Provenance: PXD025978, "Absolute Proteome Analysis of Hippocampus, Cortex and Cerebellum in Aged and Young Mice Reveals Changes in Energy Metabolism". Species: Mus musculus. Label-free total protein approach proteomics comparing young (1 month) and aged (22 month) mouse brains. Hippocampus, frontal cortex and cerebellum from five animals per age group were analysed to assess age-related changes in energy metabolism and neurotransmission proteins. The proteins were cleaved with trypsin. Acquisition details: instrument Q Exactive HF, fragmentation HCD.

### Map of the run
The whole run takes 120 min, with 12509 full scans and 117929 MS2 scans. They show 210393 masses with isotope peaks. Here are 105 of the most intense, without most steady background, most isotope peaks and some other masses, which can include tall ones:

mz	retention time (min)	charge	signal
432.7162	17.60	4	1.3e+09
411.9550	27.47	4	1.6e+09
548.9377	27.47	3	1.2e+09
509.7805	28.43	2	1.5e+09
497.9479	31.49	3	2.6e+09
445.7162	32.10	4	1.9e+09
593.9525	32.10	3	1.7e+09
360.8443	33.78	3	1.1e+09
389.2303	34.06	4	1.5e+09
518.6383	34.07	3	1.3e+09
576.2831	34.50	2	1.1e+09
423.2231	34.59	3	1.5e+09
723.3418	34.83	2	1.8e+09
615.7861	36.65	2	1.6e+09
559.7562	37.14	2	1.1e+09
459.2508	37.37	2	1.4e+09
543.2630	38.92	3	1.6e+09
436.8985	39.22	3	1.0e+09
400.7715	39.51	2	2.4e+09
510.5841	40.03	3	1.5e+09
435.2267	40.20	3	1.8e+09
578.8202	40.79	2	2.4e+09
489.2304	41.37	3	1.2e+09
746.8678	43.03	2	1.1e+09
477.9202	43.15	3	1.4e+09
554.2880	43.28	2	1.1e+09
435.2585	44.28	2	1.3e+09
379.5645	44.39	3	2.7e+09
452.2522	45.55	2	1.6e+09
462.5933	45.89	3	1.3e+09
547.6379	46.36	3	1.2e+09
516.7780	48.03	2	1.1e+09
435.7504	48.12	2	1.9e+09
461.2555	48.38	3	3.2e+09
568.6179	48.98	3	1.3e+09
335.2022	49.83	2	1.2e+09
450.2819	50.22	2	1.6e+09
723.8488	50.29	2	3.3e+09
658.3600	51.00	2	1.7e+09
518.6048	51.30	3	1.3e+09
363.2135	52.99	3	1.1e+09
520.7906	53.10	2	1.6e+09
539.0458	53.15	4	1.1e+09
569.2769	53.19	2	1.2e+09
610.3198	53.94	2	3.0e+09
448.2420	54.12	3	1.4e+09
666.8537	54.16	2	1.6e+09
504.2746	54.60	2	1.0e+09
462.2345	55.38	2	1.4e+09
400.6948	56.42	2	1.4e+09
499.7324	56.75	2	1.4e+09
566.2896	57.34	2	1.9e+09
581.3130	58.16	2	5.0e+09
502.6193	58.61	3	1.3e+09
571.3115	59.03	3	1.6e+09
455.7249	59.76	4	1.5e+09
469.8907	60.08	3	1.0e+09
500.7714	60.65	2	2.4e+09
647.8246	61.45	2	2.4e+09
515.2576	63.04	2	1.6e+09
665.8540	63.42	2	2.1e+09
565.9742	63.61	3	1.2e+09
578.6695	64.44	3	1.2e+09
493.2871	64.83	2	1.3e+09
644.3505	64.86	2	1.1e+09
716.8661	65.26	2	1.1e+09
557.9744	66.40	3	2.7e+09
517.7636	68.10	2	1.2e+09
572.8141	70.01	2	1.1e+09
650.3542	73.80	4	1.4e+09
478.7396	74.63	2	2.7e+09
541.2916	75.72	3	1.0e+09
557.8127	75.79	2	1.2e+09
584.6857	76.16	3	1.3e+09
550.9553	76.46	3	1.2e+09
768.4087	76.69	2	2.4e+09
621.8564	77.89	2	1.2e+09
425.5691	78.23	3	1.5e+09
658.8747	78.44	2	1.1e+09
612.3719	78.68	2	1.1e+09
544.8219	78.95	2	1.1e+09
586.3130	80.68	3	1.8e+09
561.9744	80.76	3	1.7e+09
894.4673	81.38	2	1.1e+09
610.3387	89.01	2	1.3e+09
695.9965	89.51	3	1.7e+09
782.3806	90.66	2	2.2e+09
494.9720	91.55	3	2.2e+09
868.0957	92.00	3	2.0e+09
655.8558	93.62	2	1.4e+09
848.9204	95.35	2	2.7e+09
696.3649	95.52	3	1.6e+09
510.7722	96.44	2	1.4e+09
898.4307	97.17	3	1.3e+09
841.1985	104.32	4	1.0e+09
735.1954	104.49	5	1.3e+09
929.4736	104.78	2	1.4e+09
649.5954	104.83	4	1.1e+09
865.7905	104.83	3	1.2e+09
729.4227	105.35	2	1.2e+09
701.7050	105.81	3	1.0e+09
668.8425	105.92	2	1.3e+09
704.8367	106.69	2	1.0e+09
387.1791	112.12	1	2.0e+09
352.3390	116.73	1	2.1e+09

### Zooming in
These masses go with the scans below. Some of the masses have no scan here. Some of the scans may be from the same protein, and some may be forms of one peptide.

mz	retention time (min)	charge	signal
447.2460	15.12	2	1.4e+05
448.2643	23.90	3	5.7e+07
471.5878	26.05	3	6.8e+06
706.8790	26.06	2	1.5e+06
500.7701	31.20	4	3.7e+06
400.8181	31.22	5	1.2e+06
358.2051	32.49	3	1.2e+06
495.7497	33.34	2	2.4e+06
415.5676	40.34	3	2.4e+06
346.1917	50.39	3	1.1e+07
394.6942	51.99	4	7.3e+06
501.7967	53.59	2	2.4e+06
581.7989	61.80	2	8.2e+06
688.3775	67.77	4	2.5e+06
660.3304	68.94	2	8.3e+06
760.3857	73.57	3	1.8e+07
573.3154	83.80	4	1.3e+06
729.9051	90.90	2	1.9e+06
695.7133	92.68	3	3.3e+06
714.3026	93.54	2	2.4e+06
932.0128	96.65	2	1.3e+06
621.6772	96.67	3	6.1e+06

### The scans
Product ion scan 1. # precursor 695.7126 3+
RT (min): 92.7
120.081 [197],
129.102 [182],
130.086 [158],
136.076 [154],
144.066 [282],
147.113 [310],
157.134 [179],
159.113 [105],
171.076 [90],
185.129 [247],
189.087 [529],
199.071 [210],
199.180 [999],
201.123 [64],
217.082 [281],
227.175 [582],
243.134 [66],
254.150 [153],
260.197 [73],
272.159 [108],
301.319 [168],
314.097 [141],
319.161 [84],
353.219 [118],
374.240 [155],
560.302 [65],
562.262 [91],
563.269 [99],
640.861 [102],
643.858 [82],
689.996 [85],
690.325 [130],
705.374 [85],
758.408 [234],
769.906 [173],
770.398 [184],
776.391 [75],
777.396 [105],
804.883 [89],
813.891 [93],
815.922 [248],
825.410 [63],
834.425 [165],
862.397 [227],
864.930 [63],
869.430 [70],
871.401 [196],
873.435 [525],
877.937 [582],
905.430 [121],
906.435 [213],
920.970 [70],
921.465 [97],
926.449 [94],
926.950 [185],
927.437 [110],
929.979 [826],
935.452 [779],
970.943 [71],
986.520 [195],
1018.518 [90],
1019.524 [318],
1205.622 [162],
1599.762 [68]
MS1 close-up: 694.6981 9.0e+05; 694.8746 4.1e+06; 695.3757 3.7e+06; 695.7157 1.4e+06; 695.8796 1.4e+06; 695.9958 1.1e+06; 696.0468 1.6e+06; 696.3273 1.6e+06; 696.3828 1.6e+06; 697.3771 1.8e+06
Assigned peaks:
199.180 → a2
929.979 → y17^2
227.175 → b2
873.435 → y16^2
147.113 → y1
815.922 → y15^2
758.408 → y14^2
986.520 → y18^2
129.102 → y1-18
130.086 → y1-17
374.240 → y3
921.465 → y17-17^2
643.858 → y12^2
260.197 → y2
869.430 → b8-17
920.970 → y17-18^2
560.302 → y5
864.930 → y16-17^2
Likeliest peptide: ILLDDTQSEAARVLADNLK
Estimated probability: 99%
Alternatives: none in contention
Source protein: Golgb1 protein (Golgb1, B2RWW2)

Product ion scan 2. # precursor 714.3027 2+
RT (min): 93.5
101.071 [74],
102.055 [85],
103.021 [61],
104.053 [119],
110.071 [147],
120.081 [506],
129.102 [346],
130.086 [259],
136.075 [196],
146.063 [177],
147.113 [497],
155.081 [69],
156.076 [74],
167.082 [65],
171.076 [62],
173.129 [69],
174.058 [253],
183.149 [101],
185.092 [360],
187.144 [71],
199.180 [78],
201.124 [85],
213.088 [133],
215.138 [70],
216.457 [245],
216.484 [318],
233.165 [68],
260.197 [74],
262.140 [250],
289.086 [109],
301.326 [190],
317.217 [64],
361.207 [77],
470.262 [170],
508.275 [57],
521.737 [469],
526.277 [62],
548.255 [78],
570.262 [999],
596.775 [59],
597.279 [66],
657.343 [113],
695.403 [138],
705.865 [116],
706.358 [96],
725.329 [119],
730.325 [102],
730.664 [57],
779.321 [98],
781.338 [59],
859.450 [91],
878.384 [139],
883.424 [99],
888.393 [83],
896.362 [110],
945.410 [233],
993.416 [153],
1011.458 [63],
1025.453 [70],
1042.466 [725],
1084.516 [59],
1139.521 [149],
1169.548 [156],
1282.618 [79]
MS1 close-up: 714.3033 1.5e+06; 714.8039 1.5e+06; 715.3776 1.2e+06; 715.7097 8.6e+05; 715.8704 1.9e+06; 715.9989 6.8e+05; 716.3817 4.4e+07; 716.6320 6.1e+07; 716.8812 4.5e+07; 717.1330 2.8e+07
Assigned peaks:
570.262 → y10^2
1042.466 → y9
120.081 → Imm-F
147.113 → y1
521.737 → y9^2
185.092 → internal DP-28
129.102 → y1-18
130.086 → y1-17
174.058 → b1
262.140 → y2
945.410 → y8
136.075 → Imm-Y
146.063 → a1
1139.521 → y10
213.088 → internal DP
725.329 → y6
104.053 → Imm-M
289.086 → b2
888.393 → y7
361.207 → y3
155.081 → internal PG
508.275 → y4
Likeliest peptide: [+42.0106]-MDPPGYNCFVDK
Estimated probability: 99%
Alternatives: none in contention
Source protein: TBC1 domain family member 24 (Tbc1d24, Q3UUG6)

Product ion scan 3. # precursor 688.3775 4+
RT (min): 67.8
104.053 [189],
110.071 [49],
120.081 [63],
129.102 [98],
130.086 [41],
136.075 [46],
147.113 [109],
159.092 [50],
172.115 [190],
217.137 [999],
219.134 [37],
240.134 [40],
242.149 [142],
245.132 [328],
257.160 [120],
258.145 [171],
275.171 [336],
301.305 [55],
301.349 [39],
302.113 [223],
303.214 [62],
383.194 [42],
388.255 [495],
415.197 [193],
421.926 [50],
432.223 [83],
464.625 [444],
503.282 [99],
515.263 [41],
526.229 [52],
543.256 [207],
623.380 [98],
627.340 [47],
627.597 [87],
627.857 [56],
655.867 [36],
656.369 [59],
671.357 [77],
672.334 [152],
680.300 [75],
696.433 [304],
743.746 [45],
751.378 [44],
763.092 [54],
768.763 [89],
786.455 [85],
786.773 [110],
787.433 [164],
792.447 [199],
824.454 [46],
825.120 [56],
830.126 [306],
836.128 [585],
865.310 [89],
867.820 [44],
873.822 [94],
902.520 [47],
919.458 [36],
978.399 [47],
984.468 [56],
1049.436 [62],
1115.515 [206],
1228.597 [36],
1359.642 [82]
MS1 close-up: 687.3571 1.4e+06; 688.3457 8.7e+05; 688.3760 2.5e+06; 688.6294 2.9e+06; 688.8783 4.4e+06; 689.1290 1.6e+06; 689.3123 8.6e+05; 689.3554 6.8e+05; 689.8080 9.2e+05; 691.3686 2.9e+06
Assigned peaks:
217.137 → a2
836.128 → y22^3
464.625 → y12^3
245.132 → b2
696.433 → y12^2
792.447 → y21^3
104.053 → Imm-M
257.160 → y4-18^2
147.113 → y1
129.102 → y1-18
873.822 → y23^3
768.763 → y20^3
1359.642 → b12
303.214 → y2
130.086 → y1-17
Likeliest peptide: MIMATNRPDTLDPALLRPGRLDRK
Estimated probability: 90%
Alternatives: none in contention
Source protein: 26S proteasome regulatory subunit 10B (Psmc6, P62334)

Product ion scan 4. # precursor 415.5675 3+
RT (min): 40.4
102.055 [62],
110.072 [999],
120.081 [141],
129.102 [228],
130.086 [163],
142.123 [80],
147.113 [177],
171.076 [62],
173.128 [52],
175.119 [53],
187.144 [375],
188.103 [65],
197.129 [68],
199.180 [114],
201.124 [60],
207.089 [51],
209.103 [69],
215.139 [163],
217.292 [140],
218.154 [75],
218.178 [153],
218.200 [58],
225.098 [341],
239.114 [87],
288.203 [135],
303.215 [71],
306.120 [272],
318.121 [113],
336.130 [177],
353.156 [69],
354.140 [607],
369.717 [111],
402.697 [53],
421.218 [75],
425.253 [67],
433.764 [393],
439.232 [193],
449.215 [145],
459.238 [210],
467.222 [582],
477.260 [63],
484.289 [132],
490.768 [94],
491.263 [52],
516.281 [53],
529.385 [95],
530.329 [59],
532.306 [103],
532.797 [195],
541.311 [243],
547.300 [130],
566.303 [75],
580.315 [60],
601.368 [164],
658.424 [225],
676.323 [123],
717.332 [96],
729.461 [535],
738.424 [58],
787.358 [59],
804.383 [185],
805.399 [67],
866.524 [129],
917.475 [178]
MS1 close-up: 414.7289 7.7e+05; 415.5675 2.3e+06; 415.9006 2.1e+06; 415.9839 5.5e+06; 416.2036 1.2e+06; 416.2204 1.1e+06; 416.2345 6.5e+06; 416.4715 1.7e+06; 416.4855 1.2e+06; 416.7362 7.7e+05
Assigned peaks:
187.144 → a2
129.102 → y1-18
459.238 → y7^2
804.383 → y6
917.475 → y7
147.113 → y1
130.086 → y1-17
215.139 → b2
676.323 → y5
566.303 → y9^2
197.129 → b2-18
102.055 → Imm-E
787.358 → y6-17
402.697 → y6^2
Likeliest peptide: LTILQEERDK
Estimated probability: 99%
Alternatives: none in contention
Source protein: Golgb1 protein (Golgb1, B2RWW2)
Probably co-isolated: HSELINTHAELLRK, charge 4, m/z 415.98; its peaks: b2 225.098, y2 303.215, b3 354.140, b4 467.222, y4 529.385, y5 658.424, y6 729.461, y7 866.524

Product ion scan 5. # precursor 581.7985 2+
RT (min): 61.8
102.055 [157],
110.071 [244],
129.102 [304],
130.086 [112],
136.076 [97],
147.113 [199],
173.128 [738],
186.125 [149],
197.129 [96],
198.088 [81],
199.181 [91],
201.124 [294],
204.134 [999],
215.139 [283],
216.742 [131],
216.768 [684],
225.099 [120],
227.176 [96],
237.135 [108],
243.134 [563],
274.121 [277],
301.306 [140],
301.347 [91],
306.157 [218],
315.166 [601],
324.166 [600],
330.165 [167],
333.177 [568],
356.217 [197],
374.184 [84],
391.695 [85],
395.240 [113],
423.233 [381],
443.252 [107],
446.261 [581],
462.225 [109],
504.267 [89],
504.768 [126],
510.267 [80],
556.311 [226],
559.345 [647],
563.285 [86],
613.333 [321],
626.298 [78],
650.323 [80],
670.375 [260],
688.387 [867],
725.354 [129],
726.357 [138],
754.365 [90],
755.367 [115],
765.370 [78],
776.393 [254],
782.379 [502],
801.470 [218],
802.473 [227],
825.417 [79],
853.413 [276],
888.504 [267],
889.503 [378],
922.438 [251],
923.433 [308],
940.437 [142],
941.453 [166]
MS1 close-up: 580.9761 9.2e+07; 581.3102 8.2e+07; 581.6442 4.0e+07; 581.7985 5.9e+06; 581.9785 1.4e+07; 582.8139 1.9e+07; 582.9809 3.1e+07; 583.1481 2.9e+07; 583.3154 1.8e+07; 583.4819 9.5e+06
Assigned peaks:
204.134 → y2
613.333 → y7
129.102 → y1-18
274.121 → b3
776.393 → y8
556.311 → y6
147.113 → y1
941.453 → b10-18
186.125 → y2-18
130.086 → y1-17
136.076 → Imm-Y
Likeliest peptide: GCLLYGPPGTGK
Estimated probability: 99%
Alternatives: none in contention
Source protein: 26S proteasome regulatory subunit 10B (Psmc6, P62334)
Probably co-isolated: VSHVSTGGGASLELLEGK, charge 3, m/z 580.98; its peaks: b3 324.166, y3 333.177, b4 423.233, y4 446.261, b5 510.267, y5 559.345, y6 688.387, b8 725.354, b9 782.379, y7 801.470, b10 853.413, y8 888.504

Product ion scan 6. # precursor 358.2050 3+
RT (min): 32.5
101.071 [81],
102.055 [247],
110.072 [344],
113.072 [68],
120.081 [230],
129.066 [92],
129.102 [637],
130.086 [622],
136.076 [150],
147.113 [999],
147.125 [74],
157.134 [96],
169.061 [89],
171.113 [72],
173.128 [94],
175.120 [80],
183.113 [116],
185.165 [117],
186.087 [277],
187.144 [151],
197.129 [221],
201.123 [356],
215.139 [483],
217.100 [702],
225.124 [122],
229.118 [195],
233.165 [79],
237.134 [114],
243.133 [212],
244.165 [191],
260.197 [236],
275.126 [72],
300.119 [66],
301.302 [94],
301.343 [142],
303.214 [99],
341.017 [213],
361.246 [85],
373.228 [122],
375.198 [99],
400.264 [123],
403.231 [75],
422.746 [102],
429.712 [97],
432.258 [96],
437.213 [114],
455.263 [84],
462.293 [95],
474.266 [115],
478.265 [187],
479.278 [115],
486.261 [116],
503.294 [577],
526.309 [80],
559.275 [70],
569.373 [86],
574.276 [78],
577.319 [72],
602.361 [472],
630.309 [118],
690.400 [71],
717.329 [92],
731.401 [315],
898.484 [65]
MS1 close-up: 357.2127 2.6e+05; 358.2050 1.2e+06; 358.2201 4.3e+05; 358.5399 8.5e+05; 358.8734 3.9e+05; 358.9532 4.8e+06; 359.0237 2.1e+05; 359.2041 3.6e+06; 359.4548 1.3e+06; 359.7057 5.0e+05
Assigned peaks:
147.113 → y1
129.102 → y1-18
130.086 → y1-17
503.294 → y4
602.361 → y5
201.123 → a2
731.401 → y6
102.055 → Imm-E
229.118 → b2
478.265 → y8-18^2
422.746 → y7^2
303.214 → y2
432.258 → y3
Likeliest peptide: VELEVAERK
Estimated probability: 99%
Alternatives: none in contention
Source protein: Golgb1 protein (Golgb1, B2RWW2)

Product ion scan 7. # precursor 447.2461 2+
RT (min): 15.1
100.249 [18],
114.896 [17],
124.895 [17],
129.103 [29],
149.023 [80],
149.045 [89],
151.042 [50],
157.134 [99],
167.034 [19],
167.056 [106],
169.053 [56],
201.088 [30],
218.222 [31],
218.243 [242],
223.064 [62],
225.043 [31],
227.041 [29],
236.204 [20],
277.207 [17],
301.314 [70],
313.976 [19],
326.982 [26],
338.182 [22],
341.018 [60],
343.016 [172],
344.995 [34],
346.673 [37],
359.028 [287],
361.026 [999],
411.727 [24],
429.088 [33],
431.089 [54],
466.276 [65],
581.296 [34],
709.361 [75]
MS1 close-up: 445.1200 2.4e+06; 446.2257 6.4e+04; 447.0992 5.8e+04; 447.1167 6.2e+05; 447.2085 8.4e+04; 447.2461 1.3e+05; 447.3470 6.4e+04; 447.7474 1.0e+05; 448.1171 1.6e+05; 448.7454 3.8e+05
Assigned peaks:
157.134 → a2
709.361 → y5
466.276 → y3
346.673 → y5-17^2
581.296 → y4
129.103 → y1-18
411.727 → y6^2
Likeliest peptide: ALQDYRK
Estimated probability: 80%
Alternatives: none in contention
Source protein: 26S proteasome regulatory subunit 10B (Psmc6, P62334), if the peptide is right

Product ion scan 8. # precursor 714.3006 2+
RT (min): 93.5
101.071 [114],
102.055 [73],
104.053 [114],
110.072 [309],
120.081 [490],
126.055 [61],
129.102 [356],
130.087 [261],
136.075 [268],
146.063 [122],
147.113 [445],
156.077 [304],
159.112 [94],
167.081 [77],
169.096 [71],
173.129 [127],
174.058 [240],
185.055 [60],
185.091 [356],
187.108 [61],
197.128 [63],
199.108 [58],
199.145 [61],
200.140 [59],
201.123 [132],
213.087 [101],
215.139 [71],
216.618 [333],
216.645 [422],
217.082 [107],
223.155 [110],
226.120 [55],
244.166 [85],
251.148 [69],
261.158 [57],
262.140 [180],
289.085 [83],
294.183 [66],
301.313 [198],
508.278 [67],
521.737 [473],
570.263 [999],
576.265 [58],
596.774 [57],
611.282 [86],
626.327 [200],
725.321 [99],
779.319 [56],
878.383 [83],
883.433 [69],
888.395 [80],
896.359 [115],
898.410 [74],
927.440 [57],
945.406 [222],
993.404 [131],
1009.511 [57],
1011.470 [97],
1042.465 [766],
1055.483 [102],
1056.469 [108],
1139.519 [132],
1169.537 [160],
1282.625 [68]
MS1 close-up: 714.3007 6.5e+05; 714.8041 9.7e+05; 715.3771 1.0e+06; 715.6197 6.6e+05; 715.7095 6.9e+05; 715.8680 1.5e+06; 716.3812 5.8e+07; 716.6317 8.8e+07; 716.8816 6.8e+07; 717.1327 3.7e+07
The same precursor as scan 2 and at about the same time. Shared peaks include scan 2's y4, y6, y7, y8, y9, y9^2, y10 and y10^2.
Assigned peaks:
570.263 → y10^2
1042.465 → y9
120.081 → Imm-F
521.737 → y9^2
147.113 → y1
185.091 → internal DP-28
129.102 → y1-18
136.075 → Imm-Y
130.087 → y1-17
174.058 → b1
945.406 → y8
262.140 → y2
1139.519 → y10
146.063 → a1
104.053 → Imm-M
213.087 → internal DP
725.321 → y6
611.282 → y5
289.085 → b2
888.395 → y7
508.278 → y4
Likeliest peptide: [+42.0106]-MDPPGYNCFVDK
Estimated probability: 99%
Alternatives: none in contention
Source protein: TBC1 domain family member 24 (Tbc1d24, Q3UUG6)

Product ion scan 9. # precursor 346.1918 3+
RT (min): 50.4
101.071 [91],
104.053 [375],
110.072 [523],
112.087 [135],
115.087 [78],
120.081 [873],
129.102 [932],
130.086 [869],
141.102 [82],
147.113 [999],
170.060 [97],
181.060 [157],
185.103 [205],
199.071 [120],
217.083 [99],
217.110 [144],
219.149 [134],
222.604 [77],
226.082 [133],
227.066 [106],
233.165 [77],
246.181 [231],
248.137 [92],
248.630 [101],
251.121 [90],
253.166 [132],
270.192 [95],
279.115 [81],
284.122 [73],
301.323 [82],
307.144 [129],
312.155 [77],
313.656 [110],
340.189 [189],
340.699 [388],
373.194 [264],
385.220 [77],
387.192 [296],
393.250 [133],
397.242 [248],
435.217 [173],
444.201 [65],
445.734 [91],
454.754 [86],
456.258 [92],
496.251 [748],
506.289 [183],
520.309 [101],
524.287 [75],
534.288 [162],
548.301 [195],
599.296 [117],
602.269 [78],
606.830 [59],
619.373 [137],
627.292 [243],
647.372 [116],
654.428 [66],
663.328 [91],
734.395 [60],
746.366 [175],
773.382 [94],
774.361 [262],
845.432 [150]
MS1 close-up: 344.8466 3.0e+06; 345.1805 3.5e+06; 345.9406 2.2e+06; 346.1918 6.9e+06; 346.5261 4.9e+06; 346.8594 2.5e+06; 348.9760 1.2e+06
Assigned peaks:
147.113 → y1
129.102 → y1-18
120.081 → Imm-F
130.086 → y1-17
496.251 → b4-17
340.699 → y5^2
104.053 → Imm-M
387.192 → b6-18^2
774.361 → b6-17
397.242 → y6^2
627.292 → b5-17
246.181 → y2
548.301 → internal IRMF
340.189 → parent-18^3
435.217 → internal RMF
534.288 → internal RMFV
112.087 → Imm-R-17
226.082 → b2-18
393.250 → y3
313.656 → b5-18^2
227.066 → b2-17
248.630 → b4-17^2
270.192 → internal IR
773.382 → b6-18
248.137 → b4-18^2
445.734 → b7^2
101.071 → a1
251.121 → internal MF-28
454.754 → y7^2
279.115 → internal MF
385.220 → internal DIR
524.287 → y4
Likeliest peptide: QDIRMFVK
Estimated probability: 99%
Alternatives: none in contention
Source protein: TBC1 domain family member 24 (Tbc1d24, Q3UUG6)

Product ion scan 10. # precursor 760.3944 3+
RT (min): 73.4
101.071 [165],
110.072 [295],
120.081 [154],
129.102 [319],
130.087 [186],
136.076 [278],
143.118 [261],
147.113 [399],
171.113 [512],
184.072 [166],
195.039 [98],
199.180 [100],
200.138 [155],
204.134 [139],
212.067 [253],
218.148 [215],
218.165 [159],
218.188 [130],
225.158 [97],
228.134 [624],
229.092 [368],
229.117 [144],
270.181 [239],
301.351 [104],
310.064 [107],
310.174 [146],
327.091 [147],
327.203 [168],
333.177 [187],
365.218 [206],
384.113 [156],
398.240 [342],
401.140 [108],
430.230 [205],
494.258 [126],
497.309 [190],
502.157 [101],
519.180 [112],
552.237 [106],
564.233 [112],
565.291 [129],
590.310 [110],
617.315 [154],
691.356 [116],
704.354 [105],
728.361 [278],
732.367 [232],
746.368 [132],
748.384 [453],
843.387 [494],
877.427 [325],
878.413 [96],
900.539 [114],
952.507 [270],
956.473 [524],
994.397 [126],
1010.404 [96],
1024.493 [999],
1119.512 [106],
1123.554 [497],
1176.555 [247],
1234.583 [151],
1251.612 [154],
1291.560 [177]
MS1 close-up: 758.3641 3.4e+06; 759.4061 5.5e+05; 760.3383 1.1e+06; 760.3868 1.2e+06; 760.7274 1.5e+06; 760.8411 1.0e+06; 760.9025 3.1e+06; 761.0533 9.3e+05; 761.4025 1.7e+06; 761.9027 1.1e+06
Assigned peaks:
171.113 → b2
147.113 → y1
129.102 → y1-18
110.072 → Imm-H
143.118 → a2
130.087 → y1-17
101.071 → Imm-Q
200.138 → y3-17^2
900.539 → y7
552.237 → b5
1010.404 → b10
Likeliest peptide: LGHDESGQEGLQQELELLRK
Estimated probability: 90%
Alternatives: none in contention
Source protein: Golgb1 protein (Golgb1, B2RWW2)
Probably co-isolated: NNDGYIDYAEFAK, charge 2, m/z 760.34; its peaks: y2 218.148, b2 229.092, y3 365.218, b4 401.140, y4 494.258, y5 565.291, y6 728.361, y7 843.387, y10 1176.555

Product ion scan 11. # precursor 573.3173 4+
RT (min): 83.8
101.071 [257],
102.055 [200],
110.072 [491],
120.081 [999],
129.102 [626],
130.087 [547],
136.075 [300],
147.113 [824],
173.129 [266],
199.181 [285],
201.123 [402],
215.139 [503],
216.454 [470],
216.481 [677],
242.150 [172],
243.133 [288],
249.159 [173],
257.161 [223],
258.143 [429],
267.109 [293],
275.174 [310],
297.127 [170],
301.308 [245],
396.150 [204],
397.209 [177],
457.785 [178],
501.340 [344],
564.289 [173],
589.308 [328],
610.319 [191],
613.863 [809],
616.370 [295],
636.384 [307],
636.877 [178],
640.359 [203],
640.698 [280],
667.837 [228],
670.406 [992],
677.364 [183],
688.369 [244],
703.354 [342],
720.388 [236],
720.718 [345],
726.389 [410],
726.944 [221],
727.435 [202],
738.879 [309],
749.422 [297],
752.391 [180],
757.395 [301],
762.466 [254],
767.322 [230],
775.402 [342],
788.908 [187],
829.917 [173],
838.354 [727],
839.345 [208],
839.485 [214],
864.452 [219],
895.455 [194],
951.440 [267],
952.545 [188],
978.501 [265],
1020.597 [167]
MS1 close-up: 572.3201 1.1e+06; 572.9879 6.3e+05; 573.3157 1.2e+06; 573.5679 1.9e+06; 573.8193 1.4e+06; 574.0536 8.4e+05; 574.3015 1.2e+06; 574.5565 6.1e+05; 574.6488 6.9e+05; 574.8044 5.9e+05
Assigned peaks:
670.406 → y12^2
147.113 → y1
613.863 → y11^2
838.354 → b7
129.102 → y1-18
130.087 → y1-17
215.139 → a2
110.072 → Imm-H
258.143 → y2-17
726.389 → y19^3
501.340 → y4
275.174 → y2
738.879 → b13^2
616.370 → y5
267.109 → internal EH
243.133 → b2
640.698 → y17^3 iso1
951.440 → b8
101.071 → Imm-Q
762.466 → y14^2
767.322 → b6
257.161 → y2-18
726.944 → y13^2
396.150 → internal EEH
640.359 → y17^3
102.055 → Imm-E
895.455 → b16^2
242.150 → internal LQ
Likeliest peptide: LEEHEEALLGRAQVVDLLQK
Estimated probability: 99%
Alternatives: none in contention
Source protein: Golgb1 protein (Golgb1, B2RWW2)

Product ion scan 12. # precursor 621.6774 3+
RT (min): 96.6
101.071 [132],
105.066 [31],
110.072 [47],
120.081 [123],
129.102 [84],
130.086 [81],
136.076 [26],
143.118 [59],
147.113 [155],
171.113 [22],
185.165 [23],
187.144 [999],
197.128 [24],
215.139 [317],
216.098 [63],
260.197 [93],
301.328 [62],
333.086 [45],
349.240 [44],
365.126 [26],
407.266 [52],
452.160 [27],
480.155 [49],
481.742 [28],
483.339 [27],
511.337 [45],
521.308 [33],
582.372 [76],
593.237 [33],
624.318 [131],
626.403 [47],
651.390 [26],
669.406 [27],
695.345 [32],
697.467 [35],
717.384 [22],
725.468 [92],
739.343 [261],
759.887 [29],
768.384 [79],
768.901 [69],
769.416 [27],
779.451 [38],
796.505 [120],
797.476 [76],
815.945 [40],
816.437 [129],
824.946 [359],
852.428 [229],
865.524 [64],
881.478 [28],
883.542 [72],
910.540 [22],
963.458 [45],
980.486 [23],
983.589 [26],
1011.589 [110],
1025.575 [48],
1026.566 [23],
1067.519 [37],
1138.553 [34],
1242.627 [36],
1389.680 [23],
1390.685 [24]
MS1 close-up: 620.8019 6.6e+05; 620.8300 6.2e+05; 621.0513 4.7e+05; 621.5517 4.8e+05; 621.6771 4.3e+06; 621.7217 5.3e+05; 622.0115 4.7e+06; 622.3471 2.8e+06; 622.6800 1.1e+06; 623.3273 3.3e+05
Assigned peaks:
187.144 → a2
824.946 → y15^2
215.139 → b2
739.343 → y6
852.428 → y7
147.113 → y1
101.071 → Imm-Q
624.318 → y5
816.437 → y15-17^2
120.081 → Imm-F
796.505 → b8
1011.589 → b10
260.197 → y2
725.468 → b7
129.102 → y1-18
130.086 → y1-17
883.542 → b9
865.524 → b9-18
216.098 → internal SQ
143.118 → internal AV-28
407.266 → y3
480.155 → internal DCNF
626.403 → b6
333.086 → internal DCN
963.458 → y8-17
815.945 → y15-18^2
1067.519 → y9
697.467 → a7
1138.553 → y10
521.308 → y4
759.887 → y14-17^2
481.742 → y8-18^2
365.126 → internal CNF
197.128 → b2-18
980.486 → y8
171.113 → internal AV
Likeliest peptide: TLLARAVASQLDCNFLK
Estimated probability: 99%
Alternatives: none in contention
Source protein: 26S proteasome regulatory subunit 10B (Psmc6, P62334)

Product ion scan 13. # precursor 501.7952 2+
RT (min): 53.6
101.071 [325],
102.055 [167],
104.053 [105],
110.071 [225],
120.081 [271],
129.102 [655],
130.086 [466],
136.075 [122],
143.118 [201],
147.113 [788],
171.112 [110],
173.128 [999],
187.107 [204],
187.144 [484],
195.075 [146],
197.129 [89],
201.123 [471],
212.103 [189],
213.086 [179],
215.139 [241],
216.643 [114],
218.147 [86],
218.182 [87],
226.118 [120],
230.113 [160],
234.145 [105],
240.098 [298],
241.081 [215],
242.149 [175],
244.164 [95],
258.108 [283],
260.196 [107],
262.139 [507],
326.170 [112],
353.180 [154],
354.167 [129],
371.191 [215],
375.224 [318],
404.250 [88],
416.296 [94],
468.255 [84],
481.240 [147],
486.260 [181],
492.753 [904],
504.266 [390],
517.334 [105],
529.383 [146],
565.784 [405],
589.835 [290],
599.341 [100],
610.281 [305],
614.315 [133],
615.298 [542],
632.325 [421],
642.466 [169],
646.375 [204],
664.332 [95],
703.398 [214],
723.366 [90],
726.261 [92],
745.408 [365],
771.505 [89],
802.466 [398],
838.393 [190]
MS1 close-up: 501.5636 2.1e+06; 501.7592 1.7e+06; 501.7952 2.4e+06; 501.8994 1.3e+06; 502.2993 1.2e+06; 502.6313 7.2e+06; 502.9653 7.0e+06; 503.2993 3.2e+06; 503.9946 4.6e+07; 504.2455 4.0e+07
Assigned peaks:
173.128 → a2
147.113 → y1
129.102 → y1-18
201.123 → b2
130.086 → y1-17
802.466 → y7
703.398 → y6
646.375 → y5
102.055 → Imm-E
599.341 → b6
404.250 → y3
Likeliest peptide: TVVGIEEKK
Estimated probability: 80%
Alternatives: none in contention
Source protein: Zinc finger-containing ubiquitin peptidase 1 (Zup1, Q3T9Z9), if the peptide is right

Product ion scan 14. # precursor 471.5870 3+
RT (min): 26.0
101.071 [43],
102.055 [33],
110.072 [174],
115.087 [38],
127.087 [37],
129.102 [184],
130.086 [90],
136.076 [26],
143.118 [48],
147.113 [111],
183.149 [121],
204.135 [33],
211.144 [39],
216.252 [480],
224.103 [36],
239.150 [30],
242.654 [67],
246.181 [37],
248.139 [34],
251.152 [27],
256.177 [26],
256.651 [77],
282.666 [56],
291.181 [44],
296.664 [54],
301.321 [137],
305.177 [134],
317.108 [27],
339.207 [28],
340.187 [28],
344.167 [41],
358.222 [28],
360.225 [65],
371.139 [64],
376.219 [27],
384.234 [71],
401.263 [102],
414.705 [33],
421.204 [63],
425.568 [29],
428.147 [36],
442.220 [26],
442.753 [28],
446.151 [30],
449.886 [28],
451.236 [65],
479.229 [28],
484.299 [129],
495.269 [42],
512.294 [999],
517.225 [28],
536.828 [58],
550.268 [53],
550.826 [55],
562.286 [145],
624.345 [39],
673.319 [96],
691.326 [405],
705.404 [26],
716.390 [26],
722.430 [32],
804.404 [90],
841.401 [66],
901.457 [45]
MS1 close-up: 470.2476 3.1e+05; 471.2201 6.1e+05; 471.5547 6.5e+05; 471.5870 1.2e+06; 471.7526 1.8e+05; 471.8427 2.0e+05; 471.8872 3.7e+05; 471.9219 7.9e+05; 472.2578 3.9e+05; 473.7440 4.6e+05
Assigned peaks:
512.294 → b5
691.326 → y6
129.102 → y1-18
562.286 → y5
305.177 → b6^2
484.299 → a5
183.149 → internal PL-28
147.113 → y1
673.319 → y6-18
130.086 → y1-17
804.404 → y7
256.651 → b5^2
384.234 → b4
360.225 → y3
451.236 → y8^2
296.664 → b6-17^2
901.457 → y8
101.071 → Imm-Q
495.269 → b5-17
211.144 → internal PL
246.181 → y2
248.139 → b5-17^2
102.055 → Imm-E
722.430 → b7
446.151 → internal ESDN
239.150 → b2-17
340.187 → internal PLE
317.108 → internal SDN
256.177 → b2
705.404 → b7-17
Likeliest peptide: VRAGQPLESDNVK
Estimated probability: 99%
Alternatives: none in contention
Source protein: TBC1 domain family member 24 (Tbc1d24, Q3UUG6)

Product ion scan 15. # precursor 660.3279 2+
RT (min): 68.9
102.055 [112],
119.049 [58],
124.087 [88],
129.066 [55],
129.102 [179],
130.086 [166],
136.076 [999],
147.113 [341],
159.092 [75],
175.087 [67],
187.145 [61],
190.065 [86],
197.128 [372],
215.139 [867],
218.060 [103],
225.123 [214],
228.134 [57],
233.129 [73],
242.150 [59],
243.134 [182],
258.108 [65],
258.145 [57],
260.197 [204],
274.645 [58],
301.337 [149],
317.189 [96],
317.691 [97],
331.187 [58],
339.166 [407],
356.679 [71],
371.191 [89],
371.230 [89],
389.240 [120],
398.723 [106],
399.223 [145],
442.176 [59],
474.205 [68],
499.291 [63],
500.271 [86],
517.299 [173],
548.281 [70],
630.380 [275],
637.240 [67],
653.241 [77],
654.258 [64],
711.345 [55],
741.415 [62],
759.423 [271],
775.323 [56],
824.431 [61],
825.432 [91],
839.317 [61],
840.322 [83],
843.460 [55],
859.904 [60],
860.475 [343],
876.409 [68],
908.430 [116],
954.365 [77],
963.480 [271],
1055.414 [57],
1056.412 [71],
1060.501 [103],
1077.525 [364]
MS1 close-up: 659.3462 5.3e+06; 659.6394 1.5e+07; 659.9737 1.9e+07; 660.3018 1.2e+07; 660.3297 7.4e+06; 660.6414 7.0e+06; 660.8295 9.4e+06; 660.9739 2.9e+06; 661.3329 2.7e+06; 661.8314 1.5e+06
Assigned peaks:
215.139 → a2
339.166 → b3-18
1077.525 → y9
860.475 → y7
147.113 → y1
630.380 → y5
759.423 → y6
963.480 → y8
225.123 → b2-18
260.197 → y2
243.134 → b2
129.102 → y1-18
517.299 → y4
130.086 → y1-17
389.240 → y3
102.055 → a1
1060.501 → y9-17
218.060 → internal NC
371.230 → y3-18
371.191 → internal ELQ
500.271 → y4-17
190.065 → internal NC-28
258.108 → internal QE
499.291 → y4-18
741.415 → y6-18
442.176 → b4-18
242.150 → internal LQ
228.134 → internal LN
Likeliest peptide: ELNCTELQELK
Estimated probability: 99%
Alternatives: none in contention
Source protein: TBC1 domain family member 24 (Tbc1d24, Q3UUG6)

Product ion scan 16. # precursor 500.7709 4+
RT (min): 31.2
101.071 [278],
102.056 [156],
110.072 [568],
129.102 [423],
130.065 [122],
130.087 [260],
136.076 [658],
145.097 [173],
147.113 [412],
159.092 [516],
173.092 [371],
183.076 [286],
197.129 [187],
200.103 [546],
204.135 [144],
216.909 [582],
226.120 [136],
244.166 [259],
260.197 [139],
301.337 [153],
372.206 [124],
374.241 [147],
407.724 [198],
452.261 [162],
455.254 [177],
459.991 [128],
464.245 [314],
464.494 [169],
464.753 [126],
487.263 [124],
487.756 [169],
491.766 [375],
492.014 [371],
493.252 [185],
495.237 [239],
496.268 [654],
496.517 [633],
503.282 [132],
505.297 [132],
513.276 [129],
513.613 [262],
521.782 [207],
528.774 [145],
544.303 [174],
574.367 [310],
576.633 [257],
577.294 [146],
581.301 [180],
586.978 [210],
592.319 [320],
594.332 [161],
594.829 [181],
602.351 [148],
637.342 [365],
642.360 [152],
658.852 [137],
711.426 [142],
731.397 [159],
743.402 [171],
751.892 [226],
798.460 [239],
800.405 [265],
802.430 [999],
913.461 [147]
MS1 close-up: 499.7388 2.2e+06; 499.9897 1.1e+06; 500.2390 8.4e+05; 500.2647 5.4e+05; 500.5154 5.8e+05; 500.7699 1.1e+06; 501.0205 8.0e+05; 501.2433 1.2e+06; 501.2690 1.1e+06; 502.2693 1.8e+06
Assigned peaks:
136.076 → Imm-Y
496.268 → parent-18^4
496.517 → parent-17^4
110.072 → Imm-H
159.092 → Imm-W
129.102 → y1-18
147.113 → y1
637.342 → b6-17
592.319 → y10^2
574.367 → y5
101.071 → a1
800.405 → b7-17
130.087 → y1-17
798.460 → y7
586.978 → y15^3
493.252 → b8-18^2
452.261 → b4-17
528.774 → b9-18^2
204.135 → y2
711.426 → y6
Likeliest peptide: QLARQGYWAQSHTLRGK
Estimated probability: 90%
Alternatives: none in contention
Source protein: TBC1 domain family member 24 (Tbc1d24, Q3UUG6)

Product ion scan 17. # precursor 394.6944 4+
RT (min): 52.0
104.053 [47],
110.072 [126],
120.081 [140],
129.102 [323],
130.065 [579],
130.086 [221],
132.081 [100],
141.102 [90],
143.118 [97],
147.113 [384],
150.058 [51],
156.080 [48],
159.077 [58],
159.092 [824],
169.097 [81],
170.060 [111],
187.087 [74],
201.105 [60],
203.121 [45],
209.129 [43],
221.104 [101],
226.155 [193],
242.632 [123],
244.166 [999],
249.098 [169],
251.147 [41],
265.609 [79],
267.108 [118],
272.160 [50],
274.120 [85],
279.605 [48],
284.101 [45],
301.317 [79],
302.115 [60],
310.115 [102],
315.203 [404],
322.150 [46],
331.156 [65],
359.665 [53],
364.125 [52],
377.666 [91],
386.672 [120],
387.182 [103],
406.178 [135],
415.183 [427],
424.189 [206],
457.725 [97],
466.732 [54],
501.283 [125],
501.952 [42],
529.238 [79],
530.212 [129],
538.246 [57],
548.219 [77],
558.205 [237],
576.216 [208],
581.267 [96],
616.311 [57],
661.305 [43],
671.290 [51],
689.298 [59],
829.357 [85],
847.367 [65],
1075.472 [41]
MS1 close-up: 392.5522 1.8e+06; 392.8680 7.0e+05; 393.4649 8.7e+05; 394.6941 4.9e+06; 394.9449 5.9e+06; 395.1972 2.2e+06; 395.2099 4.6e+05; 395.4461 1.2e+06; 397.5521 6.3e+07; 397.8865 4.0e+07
Assigned peaks:
244.166 → y2
147.113 → y1
129.102 → y1-18
130.086 → y1-17
226.155 → y2-18
120.081 → Imm-F
Likeliest peptide: FEQQRERQDNPK isolated at M+1
Estimated probability: 20%
Alternatives: KTYCFDAFPNIEK [10%]
More than one sequence is compatible with the scan.

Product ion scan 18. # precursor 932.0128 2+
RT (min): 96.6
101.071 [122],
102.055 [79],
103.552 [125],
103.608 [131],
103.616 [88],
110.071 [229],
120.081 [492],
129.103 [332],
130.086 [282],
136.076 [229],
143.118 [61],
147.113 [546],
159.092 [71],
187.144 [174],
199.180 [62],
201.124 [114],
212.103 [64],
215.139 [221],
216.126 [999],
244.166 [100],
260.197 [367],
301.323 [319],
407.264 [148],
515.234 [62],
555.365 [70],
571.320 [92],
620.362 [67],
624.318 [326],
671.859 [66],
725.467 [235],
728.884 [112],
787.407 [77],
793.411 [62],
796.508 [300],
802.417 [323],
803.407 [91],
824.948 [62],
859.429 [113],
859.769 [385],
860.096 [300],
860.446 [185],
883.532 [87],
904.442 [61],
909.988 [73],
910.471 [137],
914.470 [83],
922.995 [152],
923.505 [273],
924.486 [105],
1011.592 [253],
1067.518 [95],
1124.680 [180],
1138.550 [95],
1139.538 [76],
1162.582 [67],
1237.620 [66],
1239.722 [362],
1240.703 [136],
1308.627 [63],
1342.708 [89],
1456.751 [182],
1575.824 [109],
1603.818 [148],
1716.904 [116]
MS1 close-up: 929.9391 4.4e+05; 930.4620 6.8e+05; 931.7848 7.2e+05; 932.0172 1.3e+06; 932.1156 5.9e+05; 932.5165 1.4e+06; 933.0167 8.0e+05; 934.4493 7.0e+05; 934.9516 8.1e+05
The same neutral mass as scan 12, in a different charge state and at about the same time. The peaks in common include scan 12's b10, y1, y2, y3, y5, y9, y10 and y15^2.
Assigned peaks:
147.113 → y1
120.081 → Imm-F
260.197 → y2
1239.722 → b12
129.103 → y1-18
624.318 → y5
802.417 → b15^2
796.508 → b8
130.086 → y1-17
923.505 → parent-17^2
1011.592 → b10
725.467 → b7
215.139 → b2
1456.751 → b14
1124.680 → b11
187.144 → a2
922.995 → parent-18^2
1603.818 → b15
407.264 → y3
101.071 → Imm-Q
1716.904 → b16
728.884 → b14^2
1575.824 → a15
1138.550 → y10
1067.518 → y9
1342.708 → b13
883.532 → b9
555.365 → b5
620.362 → b12^2
1237.620 → y11
671.859 → b13^2
824.948 → y15^2
793.411 → b15-18^2
Likeliest peptide: TLLARAVASQLDCNFLK
Estimated probability: 99%
Alternatives: none in contention
Source protein: 26S proteasome regulatory subunit 10B (Psmc6, P62334)

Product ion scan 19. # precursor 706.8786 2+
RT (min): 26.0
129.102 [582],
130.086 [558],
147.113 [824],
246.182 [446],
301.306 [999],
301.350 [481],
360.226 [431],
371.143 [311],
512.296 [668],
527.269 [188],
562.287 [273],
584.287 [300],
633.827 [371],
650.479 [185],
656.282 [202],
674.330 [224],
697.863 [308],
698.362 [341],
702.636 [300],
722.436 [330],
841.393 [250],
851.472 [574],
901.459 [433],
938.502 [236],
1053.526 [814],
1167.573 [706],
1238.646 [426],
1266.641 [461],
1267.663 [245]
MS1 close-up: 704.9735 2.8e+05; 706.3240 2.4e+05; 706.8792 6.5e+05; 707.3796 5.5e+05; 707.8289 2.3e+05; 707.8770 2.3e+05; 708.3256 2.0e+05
Same neutral mass as scan 14, at another charge and at about the same time. The peaks in common include scan 14's b5, b7, y1, y2, y3, y5 and y8.
Assigned peaks:
147.113 → y1
1053.526 → b10
1167.573 → b11
512.296 → b5
129.102 → y1-18
851.472 → b8
130.086 → y1-17
1266.641 → b12
246.182 → y2
901.459 → y8
360.226 → y3
1238.646 → a12
633.827 → b12^2
698.362 → parent-17^2
722.436 → b7
697.863 → parent-18^2
584.287 → b11^2
562.287 → y5
938.502 → b9
527.269 → b10^2
Likeliest peptide: VRAGQPLESDNVK
Estimated probability: 99%
Alternatives: none in contention
Source protein: TBC1 domain family member 24 (Tbc1d24, Q3UUG6)

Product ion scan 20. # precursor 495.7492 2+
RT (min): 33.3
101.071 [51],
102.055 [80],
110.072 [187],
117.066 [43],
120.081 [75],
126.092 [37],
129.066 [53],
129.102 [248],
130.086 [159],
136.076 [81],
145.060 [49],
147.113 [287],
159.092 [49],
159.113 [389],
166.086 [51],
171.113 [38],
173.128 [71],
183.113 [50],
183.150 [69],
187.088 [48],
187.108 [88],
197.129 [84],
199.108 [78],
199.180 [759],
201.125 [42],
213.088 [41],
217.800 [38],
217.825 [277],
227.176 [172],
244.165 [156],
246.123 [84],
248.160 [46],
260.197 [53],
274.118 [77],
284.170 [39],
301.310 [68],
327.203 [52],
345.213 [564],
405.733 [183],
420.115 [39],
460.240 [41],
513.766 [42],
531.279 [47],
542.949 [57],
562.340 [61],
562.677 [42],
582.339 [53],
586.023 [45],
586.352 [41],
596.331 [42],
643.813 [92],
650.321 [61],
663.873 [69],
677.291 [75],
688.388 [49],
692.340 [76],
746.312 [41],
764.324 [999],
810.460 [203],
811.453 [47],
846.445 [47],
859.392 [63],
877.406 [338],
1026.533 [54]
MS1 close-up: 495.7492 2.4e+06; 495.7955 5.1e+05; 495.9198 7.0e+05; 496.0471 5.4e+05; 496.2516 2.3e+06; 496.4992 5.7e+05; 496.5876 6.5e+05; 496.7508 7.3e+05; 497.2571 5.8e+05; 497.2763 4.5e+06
Assigned peaks:
764.324 → y7
199.180 → a2
345.213 → y3
877.406 → y8
147.113 → y1
129.102 → y1-18
227.176 → b2
130.086 → y1-17
199.108 → internal PT
677.291 → y6
173.128 → internal LS-28
859.392 → y8-18
327.203 → y3-18
183.113 → internal LS-18
248.160 → y2
201.125 → internal LS
746.312 → y7-18
213.088 → internal DP
460.240 → y4
420.115 → internal SCND
171.113 → internal PT-28
Likeliest peptide: ILSCNDPTK
Estimated probability: 99%
Alternatives: none in contention
Source protein: TBC1 domain family member 24 (Tbc1d24, Q3UUG6)

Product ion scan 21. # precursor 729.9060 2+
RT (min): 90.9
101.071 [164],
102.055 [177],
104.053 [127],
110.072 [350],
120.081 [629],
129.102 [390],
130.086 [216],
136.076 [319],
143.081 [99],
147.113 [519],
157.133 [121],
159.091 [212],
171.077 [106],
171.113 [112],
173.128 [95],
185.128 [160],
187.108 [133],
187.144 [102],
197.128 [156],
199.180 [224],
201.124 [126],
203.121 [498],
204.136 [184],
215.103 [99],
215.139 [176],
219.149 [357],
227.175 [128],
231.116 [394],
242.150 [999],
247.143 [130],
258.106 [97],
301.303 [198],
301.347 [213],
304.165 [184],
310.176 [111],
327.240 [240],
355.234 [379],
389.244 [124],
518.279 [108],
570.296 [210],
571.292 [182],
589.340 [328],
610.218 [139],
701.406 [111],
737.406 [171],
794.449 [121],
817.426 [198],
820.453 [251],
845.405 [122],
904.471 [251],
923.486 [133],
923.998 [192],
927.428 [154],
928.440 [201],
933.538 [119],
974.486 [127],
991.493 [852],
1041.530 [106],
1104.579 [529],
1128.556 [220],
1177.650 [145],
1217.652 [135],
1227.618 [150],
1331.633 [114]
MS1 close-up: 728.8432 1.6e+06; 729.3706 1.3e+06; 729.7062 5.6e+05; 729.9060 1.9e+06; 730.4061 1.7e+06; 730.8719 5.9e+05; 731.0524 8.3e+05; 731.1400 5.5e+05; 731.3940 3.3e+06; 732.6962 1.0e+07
Assigned peaks:
242.150 → b3
991.493 → y9
1104.579 → y10
147.113 → y1
129.102 → y1-18
355.234 → b4
904.471 → y8
327.240 → a4
130.086 → y1-17
817.426 → y7
102.055 → Imm-E
101.071 → a2
1217.652 → y11
974.486 → y9-17
389.244 → y3
701.406 → y13^2
518.279 → y4
Likeliest peptide: GALLLSSGELEELK
Estimated probability: 99%
Alternatives: none in contention
Source protein: Golgb1 protein (Golgb1, B2RWW2)

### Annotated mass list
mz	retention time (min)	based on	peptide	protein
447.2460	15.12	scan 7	ALQDYRK (uncertain)	Psmc6, if the peptide is right
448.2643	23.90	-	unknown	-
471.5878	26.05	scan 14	VRAGQPLESDNVK	Tbc1d24
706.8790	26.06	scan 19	VRAGQPLESDNVK	Tbc1d24
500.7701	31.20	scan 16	QLARQGYWAQSHTLRGK	Tbc1d24
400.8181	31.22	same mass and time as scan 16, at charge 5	QLARQGYWAQSHTLRGK	Tbc1d24
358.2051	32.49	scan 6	VELEVAERK	Golgb1
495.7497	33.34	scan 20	ILSCNDPTK	Tbc1d24
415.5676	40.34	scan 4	LTILQEERDK	Golgb1
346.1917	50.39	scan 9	QDIRMFVK	Tbc1d24
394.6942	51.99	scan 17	FEQQRERQDNPK isolated at M+1 (only a guess)	-
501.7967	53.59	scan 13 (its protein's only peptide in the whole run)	TVVGIEEKK (uncertain)	Zup1, if the peptide is right (rests on one peptide)
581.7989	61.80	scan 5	GCLLYGPPGTGK	Psmc6
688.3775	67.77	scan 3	MIMATNRPDTLDPALLRPGRLDRK	Psmc6
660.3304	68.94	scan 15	ELNCTELQELK	Tbc1d24
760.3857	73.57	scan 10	LGHDESGQEGLQQELELLRK	Golgb1
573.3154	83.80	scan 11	LEEHEEALLGRAQVVDLLQK	Golgb1
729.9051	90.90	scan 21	GALLLSSGELEELK	Golgb1
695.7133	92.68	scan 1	ILLDDTQSEAARVLADNLK	Golgb1
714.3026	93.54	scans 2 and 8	[+42.0106]-MDPPGYNCFVDK	Tbc1d24
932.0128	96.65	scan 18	TLLARAVASQLDCNFLK	Psmc6
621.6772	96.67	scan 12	TLLARAVASQLDCNFLK	Psmc6

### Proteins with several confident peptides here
- Scans 1, 4, 6, 10, 11 and 21: 6 peptides of Golgb1 protein (Golgb1, B2RWW2). These scans cover residues 269-288, 332-340, 493-506, 961-980, 1530-1539 and 2070-2088 of its 3238 residues.
- Scans 2, 8, 9, 14, 15, 16, 19 and 20: 6 peptides of TBC1 domain family member 24 (Tbc1d24, Q3UUG6). These scans cover residues 1-12, 26-53, 158-166 and 254-274 of its 561 residues.
- Scans 3, 5, 12 and 18: 3 peptides of 26S proteasome regulatory subunit 10B (Psmc6, P62334). These scans cover residues 169-197 and 275-298 of its 389 residues. Scan 7 may belong here too.